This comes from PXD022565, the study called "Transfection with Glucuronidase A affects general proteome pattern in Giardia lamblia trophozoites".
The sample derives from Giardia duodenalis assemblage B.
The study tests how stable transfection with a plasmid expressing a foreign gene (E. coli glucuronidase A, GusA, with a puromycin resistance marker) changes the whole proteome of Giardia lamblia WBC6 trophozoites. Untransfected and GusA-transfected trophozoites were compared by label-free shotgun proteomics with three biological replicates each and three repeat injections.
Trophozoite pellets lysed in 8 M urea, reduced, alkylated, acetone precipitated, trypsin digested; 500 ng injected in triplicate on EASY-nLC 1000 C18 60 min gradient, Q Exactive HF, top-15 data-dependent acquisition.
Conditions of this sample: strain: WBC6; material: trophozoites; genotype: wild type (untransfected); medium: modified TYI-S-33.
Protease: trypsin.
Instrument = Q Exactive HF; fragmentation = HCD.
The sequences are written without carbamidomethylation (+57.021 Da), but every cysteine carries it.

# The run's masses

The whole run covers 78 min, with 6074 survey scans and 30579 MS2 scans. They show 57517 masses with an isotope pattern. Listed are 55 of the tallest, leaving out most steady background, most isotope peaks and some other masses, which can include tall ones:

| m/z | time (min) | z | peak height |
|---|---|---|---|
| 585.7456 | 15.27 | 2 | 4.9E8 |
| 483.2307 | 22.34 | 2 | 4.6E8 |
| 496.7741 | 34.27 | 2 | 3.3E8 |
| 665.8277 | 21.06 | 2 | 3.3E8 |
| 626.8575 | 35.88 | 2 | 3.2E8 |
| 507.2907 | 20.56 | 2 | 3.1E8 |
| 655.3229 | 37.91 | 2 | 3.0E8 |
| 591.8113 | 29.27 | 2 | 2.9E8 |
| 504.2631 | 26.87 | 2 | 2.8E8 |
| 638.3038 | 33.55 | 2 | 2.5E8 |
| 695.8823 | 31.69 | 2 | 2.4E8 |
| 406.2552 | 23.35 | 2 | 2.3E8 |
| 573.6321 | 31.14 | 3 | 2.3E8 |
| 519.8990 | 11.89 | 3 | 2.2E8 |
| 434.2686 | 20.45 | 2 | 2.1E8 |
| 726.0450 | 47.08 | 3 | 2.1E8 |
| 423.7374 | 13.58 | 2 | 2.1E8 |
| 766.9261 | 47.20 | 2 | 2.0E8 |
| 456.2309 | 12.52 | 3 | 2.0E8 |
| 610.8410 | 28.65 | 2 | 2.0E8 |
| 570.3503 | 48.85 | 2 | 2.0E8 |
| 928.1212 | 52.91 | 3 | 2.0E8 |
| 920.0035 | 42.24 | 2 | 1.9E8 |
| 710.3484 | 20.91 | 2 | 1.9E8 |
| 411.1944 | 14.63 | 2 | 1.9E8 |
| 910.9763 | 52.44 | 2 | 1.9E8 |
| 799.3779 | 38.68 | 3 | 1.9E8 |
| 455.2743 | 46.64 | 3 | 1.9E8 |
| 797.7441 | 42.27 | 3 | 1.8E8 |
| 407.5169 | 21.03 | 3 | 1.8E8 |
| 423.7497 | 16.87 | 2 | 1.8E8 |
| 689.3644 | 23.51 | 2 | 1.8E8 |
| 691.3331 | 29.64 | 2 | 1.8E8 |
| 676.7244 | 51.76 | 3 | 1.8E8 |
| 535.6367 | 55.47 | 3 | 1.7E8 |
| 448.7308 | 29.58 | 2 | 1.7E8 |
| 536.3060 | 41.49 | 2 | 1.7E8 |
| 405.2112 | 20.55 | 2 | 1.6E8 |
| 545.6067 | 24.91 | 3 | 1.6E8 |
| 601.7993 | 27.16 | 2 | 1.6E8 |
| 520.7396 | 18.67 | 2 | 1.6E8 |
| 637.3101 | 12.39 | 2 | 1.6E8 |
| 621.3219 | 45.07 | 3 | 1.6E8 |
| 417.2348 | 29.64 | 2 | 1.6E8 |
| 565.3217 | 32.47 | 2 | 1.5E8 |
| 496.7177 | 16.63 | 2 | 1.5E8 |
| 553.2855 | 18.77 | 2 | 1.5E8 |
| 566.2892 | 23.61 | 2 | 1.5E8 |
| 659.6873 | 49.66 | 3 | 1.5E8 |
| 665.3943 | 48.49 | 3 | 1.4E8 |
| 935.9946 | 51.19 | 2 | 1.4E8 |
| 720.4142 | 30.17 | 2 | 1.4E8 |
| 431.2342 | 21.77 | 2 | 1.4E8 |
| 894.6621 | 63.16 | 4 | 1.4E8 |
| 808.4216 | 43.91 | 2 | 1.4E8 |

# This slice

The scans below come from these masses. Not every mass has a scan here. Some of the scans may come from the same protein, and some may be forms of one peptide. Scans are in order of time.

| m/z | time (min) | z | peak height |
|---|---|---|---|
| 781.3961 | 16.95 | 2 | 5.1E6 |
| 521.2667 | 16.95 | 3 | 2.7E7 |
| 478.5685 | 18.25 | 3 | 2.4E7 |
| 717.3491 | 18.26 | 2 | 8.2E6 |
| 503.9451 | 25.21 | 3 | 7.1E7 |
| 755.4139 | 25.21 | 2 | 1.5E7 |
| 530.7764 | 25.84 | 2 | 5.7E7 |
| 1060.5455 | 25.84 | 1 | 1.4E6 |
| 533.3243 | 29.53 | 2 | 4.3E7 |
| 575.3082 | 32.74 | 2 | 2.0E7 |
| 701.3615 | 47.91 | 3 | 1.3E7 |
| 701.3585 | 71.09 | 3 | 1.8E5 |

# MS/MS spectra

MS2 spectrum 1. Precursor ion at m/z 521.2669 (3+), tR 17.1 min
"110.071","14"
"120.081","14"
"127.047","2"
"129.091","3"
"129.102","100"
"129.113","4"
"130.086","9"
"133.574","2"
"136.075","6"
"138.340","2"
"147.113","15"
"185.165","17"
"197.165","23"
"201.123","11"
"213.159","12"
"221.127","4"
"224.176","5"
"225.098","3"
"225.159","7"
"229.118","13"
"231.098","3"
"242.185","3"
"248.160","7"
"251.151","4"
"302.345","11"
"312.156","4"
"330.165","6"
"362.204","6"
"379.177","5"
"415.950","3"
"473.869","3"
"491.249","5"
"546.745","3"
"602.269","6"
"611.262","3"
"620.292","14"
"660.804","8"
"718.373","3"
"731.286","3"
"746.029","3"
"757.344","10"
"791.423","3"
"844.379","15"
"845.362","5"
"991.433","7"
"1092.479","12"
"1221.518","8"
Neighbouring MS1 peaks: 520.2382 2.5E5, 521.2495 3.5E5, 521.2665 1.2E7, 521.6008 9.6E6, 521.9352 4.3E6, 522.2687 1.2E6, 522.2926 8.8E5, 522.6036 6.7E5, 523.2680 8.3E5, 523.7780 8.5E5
Explained peaks: y1 +K 147.113; y2 +T 248.160; y3 +N 362.204; y4 +E 491.249; y5 +E 620.292; y6 +H 757.344; y6++ 379.177; y7 +S 844.379; y8 +F 991.433; y9 +T 1092.479; y9++ 546.745; y10 +E 1221.518; y10++ 611.262; y11++ +V 660.804; b2 +KI 242.185; y1-H2O 129.102; y1-NH3 130.086; y5-H2O 602.269; b2-H2O 224.176; b2-NH3 225.159; internal IV-CO 185.165; internal VE-CO 201.123; internal IV 213.159; internal SH 225.098; internal VE 229.118; internal ET 231.098; internal VET-H2O 312.156; internal VET 330.165; Imm-H 110.071; Imm-F 120.081
Proposed sequence: KIVETFSHEENTK
Confidence: secure, 99%
Protein: NADH oxidase lateral transfer candidate/ CoA-disulfide reductase NAD(P)H (QR46_4660, A0A132NMW1)

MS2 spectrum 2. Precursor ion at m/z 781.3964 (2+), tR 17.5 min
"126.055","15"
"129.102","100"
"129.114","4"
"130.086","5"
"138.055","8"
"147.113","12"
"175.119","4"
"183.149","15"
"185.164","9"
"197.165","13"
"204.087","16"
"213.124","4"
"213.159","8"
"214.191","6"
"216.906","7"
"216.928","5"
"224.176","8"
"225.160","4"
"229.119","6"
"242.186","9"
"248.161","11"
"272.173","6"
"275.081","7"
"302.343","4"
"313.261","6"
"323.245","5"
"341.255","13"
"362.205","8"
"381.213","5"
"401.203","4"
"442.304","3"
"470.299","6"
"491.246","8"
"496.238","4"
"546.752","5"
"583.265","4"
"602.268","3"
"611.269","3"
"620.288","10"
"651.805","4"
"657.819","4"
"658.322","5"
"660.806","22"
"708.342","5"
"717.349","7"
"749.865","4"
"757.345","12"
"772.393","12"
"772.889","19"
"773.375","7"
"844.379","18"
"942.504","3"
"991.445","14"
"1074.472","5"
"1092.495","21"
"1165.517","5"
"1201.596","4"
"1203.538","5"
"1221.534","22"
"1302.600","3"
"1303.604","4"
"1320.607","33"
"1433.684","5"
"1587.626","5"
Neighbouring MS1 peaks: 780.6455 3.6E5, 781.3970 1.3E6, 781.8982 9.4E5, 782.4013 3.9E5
Same neutral mass as scan 1, in a different charge state and at about the same time. Shared peaks include scan 1's y6, y7, y8, y9, y9++, y10, y10++ and y11++.
Explained peaks: y1 +K 147.113; y2 +T 248.161; y3 +N 362.205; y4 +E 491.246; y5 +E 620.288; y6 +H 757.345; y7 +S 844.379; y8 +F 991.445; y9 +T 1092.495; y9++ 546.752; y10 +E 1221.534; y10++ 611.269; y11 +V 1320.607; y11++ 660.806; y12 +I 1433.684; y12++ 717.349; b2 +KI 242.186; b3 +V 341.255; b4 +E 470.299; b8 942.504; b11++ +EEN 657.819; b12++ +T 708.342; y1-H2O 129.102; y1-NH3 130.086; y10-H2O 1203.538; y11-H2O 1302.600; y11-H2O++ 651.805; b2-H2O 224.176; b2-NH3 225.160; b3-H2O 323.245; a2 214.191; a3 313.261; a4 442.304; precursor-H2O++ 772.393; precursor-NH3++ 772.889; internal IV-CO 185.164; internal IV 213.159; internal VE 229.119; b11++ isotope 658.322; y11-H2O isotope 1303.604
Proposed sequence: KIVETFSHEENTK
Confidence: secure, 99%
Protein: NADH oxidase lateral transfer candidate/ CoA-disulfide reductase NAD(P)H (QR46_4660, A0A132NMW1)

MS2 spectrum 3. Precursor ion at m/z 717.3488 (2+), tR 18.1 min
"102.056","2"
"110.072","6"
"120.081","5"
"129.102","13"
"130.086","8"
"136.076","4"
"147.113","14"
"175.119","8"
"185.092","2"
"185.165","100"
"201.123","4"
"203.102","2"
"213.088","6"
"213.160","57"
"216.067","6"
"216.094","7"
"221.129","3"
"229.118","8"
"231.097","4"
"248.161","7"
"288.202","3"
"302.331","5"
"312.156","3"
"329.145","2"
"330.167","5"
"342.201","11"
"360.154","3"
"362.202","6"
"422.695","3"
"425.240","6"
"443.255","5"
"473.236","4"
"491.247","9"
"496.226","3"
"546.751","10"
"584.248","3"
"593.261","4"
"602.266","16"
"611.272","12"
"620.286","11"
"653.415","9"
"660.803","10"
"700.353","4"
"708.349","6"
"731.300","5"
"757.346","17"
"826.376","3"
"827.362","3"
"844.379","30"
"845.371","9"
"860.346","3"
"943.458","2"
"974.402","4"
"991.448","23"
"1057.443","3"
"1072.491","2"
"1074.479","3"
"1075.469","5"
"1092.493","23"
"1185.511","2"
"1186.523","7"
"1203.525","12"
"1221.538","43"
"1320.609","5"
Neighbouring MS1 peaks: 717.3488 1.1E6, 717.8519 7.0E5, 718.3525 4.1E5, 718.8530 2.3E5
Relative to scan 2, the neutral mass is about 128.10 Da lighter. The peaks in common include that scan's y7, y8, y9, y9++, y10, y10++, y11 and y11++. Shifted by that mass: that scan's b3 to 213.160 (b2 here), b4 to 342.201 (b3 here).
Explained peaks: y1 +K 147.113; y2 +T 248.161; y3 +N 362.202; y4 +E 491.247; y5 +E 620.286; y6 +H 757.346; y7 +S 844.379; y7++ 422.695; y8 +F 991.448; y8++ 496.226; y9 +T 1092.493; y9++ 546.751; y10 +E 1221.538; y10++ 611.272; y11 +V 1320.609; y11++ 660.803; b2 +IV 213.160; b3 +E 342.201; b4 +T 443.255; b8 943.458; b9 +E 1072.491; b10 +N 1186.523; y1-H2O 129.102; y1-NH3 130.086; y4-H2O 473.236; y7-H2O 826.376; y7-NH3 827.362; y9-H2O 1074.479; y9-NH3 1075.469; y10-H2O 1203.525; y10-H2O++ 602.266; b4-H2O 425.240; a2 185.165; precursor-H2O++ 708.349; internal VE-CO 201.123; internal ET-CO 203.102; internal ET-H2O 213.088; internal VE 229.118; internal ET 231.097; internal VET-H2O 312.156; internal VET 330.167; Imm-E 102.056; Imm-H 110.072; Imm-F 120.081
Proposed sequence: IVETFSHEENTK
Confidence: secure, 99%
Protein: NADH oxidase lateral transfer candidate/ CoA-disulfide reductase NAD(P)H (QR46_4660, A0A132NMW1)

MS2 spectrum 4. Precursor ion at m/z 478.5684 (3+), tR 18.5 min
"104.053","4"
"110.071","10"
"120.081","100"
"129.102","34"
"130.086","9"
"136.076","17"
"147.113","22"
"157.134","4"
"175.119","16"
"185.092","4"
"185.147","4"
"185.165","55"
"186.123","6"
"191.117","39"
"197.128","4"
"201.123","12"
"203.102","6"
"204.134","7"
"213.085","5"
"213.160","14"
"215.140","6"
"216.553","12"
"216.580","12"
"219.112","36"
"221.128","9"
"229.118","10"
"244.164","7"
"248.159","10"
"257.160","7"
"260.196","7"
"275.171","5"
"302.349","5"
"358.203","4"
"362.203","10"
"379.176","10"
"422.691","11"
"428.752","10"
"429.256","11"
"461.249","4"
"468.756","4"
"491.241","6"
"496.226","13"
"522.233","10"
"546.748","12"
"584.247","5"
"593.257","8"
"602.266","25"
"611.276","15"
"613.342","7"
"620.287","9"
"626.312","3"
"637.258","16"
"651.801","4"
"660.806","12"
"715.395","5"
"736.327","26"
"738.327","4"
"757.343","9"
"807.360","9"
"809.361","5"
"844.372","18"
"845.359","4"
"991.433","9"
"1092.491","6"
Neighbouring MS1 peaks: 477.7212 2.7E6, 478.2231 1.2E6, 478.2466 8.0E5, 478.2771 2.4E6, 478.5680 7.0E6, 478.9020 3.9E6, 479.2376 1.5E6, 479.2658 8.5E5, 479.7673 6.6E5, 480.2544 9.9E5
Same neutral mass as scan 3, in a different charge state and at about the same time. Recurring here: scan 3's y7, y7++, y8, y8++, y9, y9++, y10++ and y11++.
Explained peaks: y1 +K 147.113; y2 +T 248.159; y3 +N 362.203; y4 +E 491.241; y5 +E 620.287; y6 +H 757.343; y6++ 379.176; y7 +S 844.372; y7++ 422.691; y8 +F 991.433; y8++ 496.226; y9 +T 1092.491; y9++ 546.748; y10++ +E 611.276; y11++ +V 660.806; b2 +IV 213.160; y1-H2O 129.102; y1-NH3 130.086; y5-H2O 602.266; y11-H2O++ 651.801; a2 185.165; internal VE-CO 201.123; internal VE 229.118; Imm-H 110.071; Imm-F 120.081
Proposed sequence: IVETFSHEENTK
Confidence: secure, 99%
Protein: NADH oxidase lateral transfer candidate/ CoA-disulfide reductase NAD(P)H (QR46_4660, A0A132NMW1)
Further peaks fit a co-eluting peptide: FAVDCSAGK, 2+, precursor 477.72. Ions: y2 204.134; b2 219.112; y3 275.171; y5 522.233; y6 637.258; y7 736.327; y8 807.360

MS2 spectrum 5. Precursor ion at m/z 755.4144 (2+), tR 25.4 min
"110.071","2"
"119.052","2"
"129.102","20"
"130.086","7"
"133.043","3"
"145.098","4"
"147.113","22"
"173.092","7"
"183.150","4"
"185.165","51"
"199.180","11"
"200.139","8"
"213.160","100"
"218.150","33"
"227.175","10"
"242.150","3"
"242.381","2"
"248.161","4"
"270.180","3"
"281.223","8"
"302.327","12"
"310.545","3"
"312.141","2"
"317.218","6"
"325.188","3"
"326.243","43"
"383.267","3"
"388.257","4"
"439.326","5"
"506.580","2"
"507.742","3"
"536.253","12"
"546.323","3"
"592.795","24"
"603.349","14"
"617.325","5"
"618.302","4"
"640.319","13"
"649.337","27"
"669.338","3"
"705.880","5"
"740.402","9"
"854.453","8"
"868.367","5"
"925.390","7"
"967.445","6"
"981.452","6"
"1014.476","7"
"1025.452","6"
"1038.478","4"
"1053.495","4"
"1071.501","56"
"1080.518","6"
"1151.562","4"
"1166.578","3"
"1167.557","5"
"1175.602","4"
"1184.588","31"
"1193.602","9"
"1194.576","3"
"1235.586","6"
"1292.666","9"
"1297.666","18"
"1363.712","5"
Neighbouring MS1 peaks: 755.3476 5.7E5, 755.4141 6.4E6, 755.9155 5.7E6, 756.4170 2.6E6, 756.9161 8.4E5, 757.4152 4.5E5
Explained peaks: y1 +K 147.113; y2 +A 218.150; y3 +V 317.218; y4 +A 388.257; y6 +GT 546.323; y7 +G 603.349; y8 +H 740.402; y9 +N 854.453; y10 +C 1014.476; y10++ 507.742; y11 +G 1071.501; y11++ 536.253; y12 +L 1184.588; y12++ 592.795; y13 +I 1297.666; y13++ 649.337; y14++ +I 705.880; b2 +VI 213.160; b3 +I 326.243; b4 +L 439.326; b12 1193.602; b13 +V 1292.666; b14 +A 1363.712; y1-H2O 129.102; y1-NH3 130.086; y2-H2O 200.139; y11-H2O 1053.495; y12-H2O 1166.578; y12-NH3 1167.557; b12-H2O 1175.602; a2 185.165; internal TA-CO 145.098; internal TA 173.092; internal II-CO 199.180; internal II 227.175; internal AVA 242.150; Imm-H 110.071; Imm-C(cam) 133.043
Proposed sequence: VIILGCNHGGTAVAK
Confidence: secure, 99%
Protein: NADH oxidase lateral transfer candidate/ CoA-disulfide reductase NAD(P)H (QR46_4660, A0A132NMW1)

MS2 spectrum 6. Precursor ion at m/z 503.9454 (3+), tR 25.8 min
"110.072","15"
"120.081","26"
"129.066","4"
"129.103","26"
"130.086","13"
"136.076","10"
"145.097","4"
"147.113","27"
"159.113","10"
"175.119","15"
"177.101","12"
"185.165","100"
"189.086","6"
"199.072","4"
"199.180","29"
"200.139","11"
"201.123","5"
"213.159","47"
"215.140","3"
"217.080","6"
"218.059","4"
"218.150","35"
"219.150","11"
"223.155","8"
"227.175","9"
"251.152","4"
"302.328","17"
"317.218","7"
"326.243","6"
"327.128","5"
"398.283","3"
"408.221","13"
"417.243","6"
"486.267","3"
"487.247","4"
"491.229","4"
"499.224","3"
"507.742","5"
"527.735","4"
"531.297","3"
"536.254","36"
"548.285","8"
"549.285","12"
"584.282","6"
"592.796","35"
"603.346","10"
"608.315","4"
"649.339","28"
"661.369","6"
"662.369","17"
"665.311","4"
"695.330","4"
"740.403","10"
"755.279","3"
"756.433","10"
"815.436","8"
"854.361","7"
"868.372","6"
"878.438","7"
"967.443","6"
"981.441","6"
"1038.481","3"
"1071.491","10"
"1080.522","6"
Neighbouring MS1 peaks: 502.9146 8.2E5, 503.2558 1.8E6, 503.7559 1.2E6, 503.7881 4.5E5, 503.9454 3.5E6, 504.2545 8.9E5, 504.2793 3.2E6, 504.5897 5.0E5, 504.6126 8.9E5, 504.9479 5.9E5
The same neutral mass as scan 5, in a different charge state and at about the same time. The peaks in common include that scan's y3, y7, y8, y10++, y11, y11++, y12++ and y13++.
Explained peaks: y1 +K 147.113; y2 +A 218.150; y3 +V 317.218; y3++ 159.113; y7 603.346; y8 +H 740.403; y10++ +CN 507.742; y11 +G 1071.491; y11++ 536.254; y12++ +L 592.796; y13++ +I 649.339; b2 +VI 213.159; b3 +I 326.243; y1-H2O 129.103; y1-NH3 130.086; y2-H2O 200.139; y2-NH3 201.123; y10-NH3++ 499.224; y11-NH3++ 527.735; y12-NH3++ 584.282; a2 185.165; internal II-CO 199.180; internal GC 218.059; internal II 227.175; Imm-H 110.072
Proposed sequence: VIILGCNHGGTAVAK
Confidence: secure, 99%
Protein: NADH oxidase lateral transfer candidate/ CoA-disulfide reductase NAD(P)H (QR46_4660, A0A132NMW1)

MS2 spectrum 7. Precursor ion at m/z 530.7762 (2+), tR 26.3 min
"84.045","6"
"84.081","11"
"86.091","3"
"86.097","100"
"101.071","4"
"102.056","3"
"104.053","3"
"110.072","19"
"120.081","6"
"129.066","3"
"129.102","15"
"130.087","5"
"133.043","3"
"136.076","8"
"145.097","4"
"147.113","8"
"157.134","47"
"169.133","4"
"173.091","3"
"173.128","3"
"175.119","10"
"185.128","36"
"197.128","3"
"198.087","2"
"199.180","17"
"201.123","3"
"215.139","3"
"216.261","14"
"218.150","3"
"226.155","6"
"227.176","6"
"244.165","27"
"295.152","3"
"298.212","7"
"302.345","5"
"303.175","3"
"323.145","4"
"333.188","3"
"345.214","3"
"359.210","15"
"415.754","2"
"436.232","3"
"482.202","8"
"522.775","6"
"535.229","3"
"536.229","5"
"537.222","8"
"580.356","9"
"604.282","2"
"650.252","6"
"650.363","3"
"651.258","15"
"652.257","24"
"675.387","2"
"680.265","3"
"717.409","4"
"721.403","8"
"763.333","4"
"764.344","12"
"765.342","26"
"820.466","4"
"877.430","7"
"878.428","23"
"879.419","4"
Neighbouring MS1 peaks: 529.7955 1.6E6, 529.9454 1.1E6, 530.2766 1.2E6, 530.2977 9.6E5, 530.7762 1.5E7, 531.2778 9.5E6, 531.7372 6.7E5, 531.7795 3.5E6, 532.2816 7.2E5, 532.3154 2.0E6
Explained peaks: y1 +R 175.119; y4 +ECA 535.229; y5 +D 650.252; y6 +I 763.333; b2 +AI 185.128; b3 +I 298.212; a2 157.134; Imm-E-H2O 84.045; Imm-L/I 86.097; Imm-E 102.056; Imm-C(cam) 133.043
Proposed sequence: AIIIDECAR
Confidence: secure, 98%
Protein: NADH oxidase lateral transfer candidate/ CoA-disulfide reductase NAD(P)H (QR46_4660, A0A132NMW1)

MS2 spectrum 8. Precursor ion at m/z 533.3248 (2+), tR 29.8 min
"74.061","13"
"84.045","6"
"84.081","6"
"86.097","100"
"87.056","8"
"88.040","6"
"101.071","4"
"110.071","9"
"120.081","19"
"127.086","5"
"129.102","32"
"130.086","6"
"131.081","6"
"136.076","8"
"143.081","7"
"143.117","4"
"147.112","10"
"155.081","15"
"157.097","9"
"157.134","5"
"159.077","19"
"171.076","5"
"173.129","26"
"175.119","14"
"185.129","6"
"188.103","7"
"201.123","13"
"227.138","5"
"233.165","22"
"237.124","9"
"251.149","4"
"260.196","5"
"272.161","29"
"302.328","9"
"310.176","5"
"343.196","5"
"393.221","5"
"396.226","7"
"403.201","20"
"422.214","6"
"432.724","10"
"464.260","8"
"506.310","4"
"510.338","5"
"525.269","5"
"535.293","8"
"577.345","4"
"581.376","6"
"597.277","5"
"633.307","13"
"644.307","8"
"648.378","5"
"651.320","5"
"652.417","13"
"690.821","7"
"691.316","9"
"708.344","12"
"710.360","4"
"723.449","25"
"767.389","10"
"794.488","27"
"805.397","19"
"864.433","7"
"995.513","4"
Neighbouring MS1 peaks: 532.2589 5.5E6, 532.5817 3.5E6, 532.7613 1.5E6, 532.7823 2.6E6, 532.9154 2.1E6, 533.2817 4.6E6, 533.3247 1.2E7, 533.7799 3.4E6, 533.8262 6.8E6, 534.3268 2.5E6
Explained peaks: y1 +K 147.112; y2 +L 260.196; y4 +HI 510.338; y5 +A 581.376; y6 +A 652.417; y7 +A 723.449; y8 +A 794.488; b2 +TG 159.077; b3 +L 272.161; b4 +A 343.196; y1-H2O 129.102; y1-NH3 130.086; b5-H2O 396.226; a1 74.061; a2 131.081; internal AAHI 393.221; Imm-K-NH3 84.081; Imm-L/I 86.097; Imm-H 110.071
Proposed sequence: TGLAAAAHILK
Confidence: secure, 99%
Protein: NADH oxidase lateral transfer candidate/ CoA-disulfide reductase NAD(P)H (QR46_4660, A0A132NMW1)

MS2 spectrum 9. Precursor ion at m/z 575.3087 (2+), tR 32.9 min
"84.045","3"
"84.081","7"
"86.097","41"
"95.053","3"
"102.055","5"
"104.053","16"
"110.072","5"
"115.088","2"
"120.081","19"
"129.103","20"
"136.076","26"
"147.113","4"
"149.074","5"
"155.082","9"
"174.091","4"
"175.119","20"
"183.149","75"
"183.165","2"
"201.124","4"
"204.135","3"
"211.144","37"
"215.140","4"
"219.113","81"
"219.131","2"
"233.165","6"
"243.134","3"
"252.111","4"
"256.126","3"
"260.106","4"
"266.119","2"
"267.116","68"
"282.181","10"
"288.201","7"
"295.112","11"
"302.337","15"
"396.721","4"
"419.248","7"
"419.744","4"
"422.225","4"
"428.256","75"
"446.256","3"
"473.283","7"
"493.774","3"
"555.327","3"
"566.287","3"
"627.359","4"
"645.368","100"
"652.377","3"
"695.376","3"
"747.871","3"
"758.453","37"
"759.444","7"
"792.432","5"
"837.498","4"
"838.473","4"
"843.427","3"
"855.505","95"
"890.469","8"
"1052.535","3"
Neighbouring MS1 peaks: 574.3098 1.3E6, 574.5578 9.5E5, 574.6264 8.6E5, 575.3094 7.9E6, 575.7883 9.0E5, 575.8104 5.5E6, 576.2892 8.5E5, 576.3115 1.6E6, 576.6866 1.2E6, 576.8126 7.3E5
Explained peaks: y1 +R 175.119; y2 +I 288.201; y4 +NA 473.283; y6 +AT 645.368; y7 +L 758.453; y8 +P 855.505; y8++ 428.256; y9++ +M 493.774; b2 +YM 295.112; y6-H2O 627.359; y8-H2O 837.498; y8-NH3 838.473; y8-H2O++ 419.248; y8-NH3++ 419.744; a2 267.116; internal PL-CO 183.149; internal PL 211.144; internal PLA 282.181; Imm-L/I 86.097; Imm-M 104.053; Imm-Y 136.076
Proposed sequence: YMPLATNAIR
Confidence: secure, 99%
Protein: NADH oxidase lateral transfer candidate/ CoA-disulfide reductase NAD(P)H (QR46_4660, A0A132NMW1)

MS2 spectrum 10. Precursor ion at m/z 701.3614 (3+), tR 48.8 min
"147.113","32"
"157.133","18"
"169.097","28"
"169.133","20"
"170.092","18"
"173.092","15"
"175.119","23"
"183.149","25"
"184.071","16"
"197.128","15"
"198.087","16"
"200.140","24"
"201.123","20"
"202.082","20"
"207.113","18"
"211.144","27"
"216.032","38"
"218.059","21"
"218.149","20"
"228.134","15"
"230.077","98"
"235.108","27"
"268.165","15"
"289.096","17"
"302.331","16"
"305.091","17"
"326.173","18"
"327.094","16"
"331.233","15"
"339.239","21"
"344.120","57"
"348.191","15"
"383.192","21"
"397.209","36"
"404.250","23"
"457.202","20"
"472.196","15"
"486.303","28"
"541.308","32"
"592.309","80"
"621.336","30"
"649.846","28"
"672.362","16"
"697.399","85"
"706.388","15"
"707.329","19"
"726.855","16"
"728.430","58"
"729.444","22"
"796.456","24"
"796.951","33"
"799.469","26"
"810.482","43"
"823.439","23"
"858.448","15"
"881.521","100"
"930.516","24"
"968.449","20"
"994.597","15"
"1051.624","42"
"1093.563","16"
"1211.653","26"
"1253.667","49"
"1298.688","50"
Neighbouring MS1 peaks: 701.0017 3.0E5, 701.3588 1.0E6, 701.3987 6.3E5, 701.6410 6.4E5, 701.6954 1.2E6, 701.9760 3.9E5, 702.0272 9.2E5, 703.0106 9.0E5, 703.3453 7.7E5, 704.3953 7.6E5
Explained peaks: y1 +K 147.113; y4 +GTV 404.250; y5 +H 541.308; y7 +GV 697.399; y8 +L 810.482; y9 +A 881.521; y10 +I 994.597; y11 +G 1051.624; y12 +C 1211.653; y13 +S 1298.688; y13++ 649.846; y14++ +L 706.388; y16++ +SF 823.439; b2 +ND 230.077; b3 +N 344.120; b4 +L 457.202; b3-NH3 327.094; a2 202.082; internal NL-CO 200.140; internal LS 201.123; internal SF-CO 207.113; internal CG 218.059; internal NL 228.134; internal SF 235.108; internal SCG 305.091; internal LSF 348.191
Proposed sequence: NDNLSFLSCGIALGVHGTVK
Confidence: secure, 99%
Protein: NADH oxidase lateral transfer candidate/ CoA-disulfide reductase NAD(P)H (QR46_4660, A0A132NMW1)

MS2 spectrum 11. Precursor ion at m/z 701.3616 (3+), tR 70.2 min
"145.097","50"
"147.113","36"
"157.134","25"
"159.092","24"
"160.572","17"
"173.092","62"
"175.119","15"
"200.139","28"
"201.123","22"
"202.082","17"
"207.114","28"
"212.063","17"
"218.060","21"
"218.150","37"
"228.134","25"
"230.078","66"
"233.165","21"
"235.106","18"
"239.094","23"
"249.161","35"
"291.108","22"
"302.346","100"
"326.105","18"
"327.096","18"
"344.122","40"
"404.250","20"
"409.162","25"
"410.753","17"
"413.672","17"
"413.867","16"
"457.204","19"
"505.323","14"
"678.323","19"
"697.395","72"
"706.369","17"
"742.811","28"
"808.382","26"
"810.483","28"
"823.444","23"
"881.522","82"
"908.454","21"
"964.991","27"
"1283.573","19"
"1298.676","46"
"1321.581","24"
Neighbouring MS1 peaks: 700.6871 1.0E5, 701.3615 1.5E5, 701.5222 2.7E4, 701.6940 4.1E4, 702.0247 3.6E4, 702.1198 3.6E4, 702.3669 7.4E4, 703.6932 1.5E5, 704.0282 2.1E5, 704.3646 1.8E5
Same precursor as scan 10, but 21 min later. The peaks in common include that scan's b4, y1, y4, y7, y8, y9, y13 and y16++.
Explained peaks: y1 +K 147.113; y4 +GTV 404.250; y7 +GVH 697.395; y8 +L 810.483; y9 +A 881.522; y13 1298.676; y16++ +SFL 823.444; b2 +ND 230.078; b3 +N 344.122; b4 +L 457.204; b2-H2O 212.063; b3-NH3 327.096; a2 202.082
Proposed sequence: NDNLSFLSCGIALGVHGTVK
Confidence: probable, 90%
Protein: NADH oxidase lateral transfer candidate/ CoA-disulfide reductase NAD(P)H (QR46_4660, A0A132NMW1)

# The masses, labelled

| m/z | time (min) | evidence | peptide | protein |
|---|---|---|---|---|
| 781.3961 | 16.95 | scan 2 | KIVETFSHEENTK | NADH oxidase lateral transfer candidate/ CoA-disulfide reductase NAD(P)H (A0A132NMW1) |
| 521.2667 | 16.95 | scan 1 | KIVETFSHEENTK | NADH oxidase lateral transfer candidate/ CoA-disulfide reductase NAD(P)H (A0A132NMW1) |
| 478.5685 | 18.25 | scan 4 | IVETFSHEENTK | NADH oxidase lateral transfer candidate/ CoA-disulfide reductase NAD(P)H (A0A132NMW1) |
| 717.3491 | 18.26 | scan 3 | IVETFSHEENTK | NADH oxidase lateral transfer candidate/ CoA-disulfide reductase NAD(P)H (A0A132NMW1) |
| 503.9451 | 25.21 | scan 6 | VIILGCNHGGTAVAK | NADH oxidase lateral transfer candidate/ CoA-disulfide reductase NAD(P)H (A0A132NMW1) |
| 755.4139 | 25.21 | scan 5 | VIILGCNHGGTAVAK | NADH oxidase lateral transfer candidate/ CoA-disulfide reductase NAD(P)H (A0A132NMW1) |
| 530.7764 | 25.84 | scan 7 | AIIIDECAR | NADH oxidase lateral transfer candidate/ CoA-disulfide reductase NAD(P)H (A0A132NMW1) |
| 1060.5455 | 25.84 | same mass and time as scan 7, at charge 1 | AIIIDECAR | NADH oxidase lateral transfer candidate/ CoA-disulfide reductase NAD(P)H (A0A132NMW1) |
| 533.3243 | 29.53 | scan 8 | TGLAAAAHILK | NADH oxidase lateral transfer candidate/ CoA-disulfide reductase NAD(P)H (A0A132NMW1) |
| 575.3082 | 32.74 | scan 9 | YMPLATNAIR | NADH oxidase lateral transfer candidate/ CoA-disulfide reductase NAD(P)H (A0A132NMW1) |
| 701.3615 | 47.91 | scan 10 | NDNLSFLSCGIALGVHGTVK | NADH oxidase lateral transfer candidate/ CoA-disulfide reductase NAD(P)H (A0A132NMW1) |
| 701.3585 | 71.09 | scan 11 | NDNLSFLSCGIALGVHGTVK | NADH oxidase lateral transfer candidate/ CoA-disulfide reductase NAD(P)H (A0A132NMW1) |

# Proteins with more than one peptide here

- Scans 1, 2, 3, 4, 5, 6, 7, 8, 9, 10 and 11: 7 peptides of NADH oxidase lateral transfer candidate/ CoA-disulfide reductase NAD(P)H (QR46_4660, A0A132NMW1). These scans cover residues 14-28, 45-64, 150-162, 282-290 and 315-335 of its 469 residues.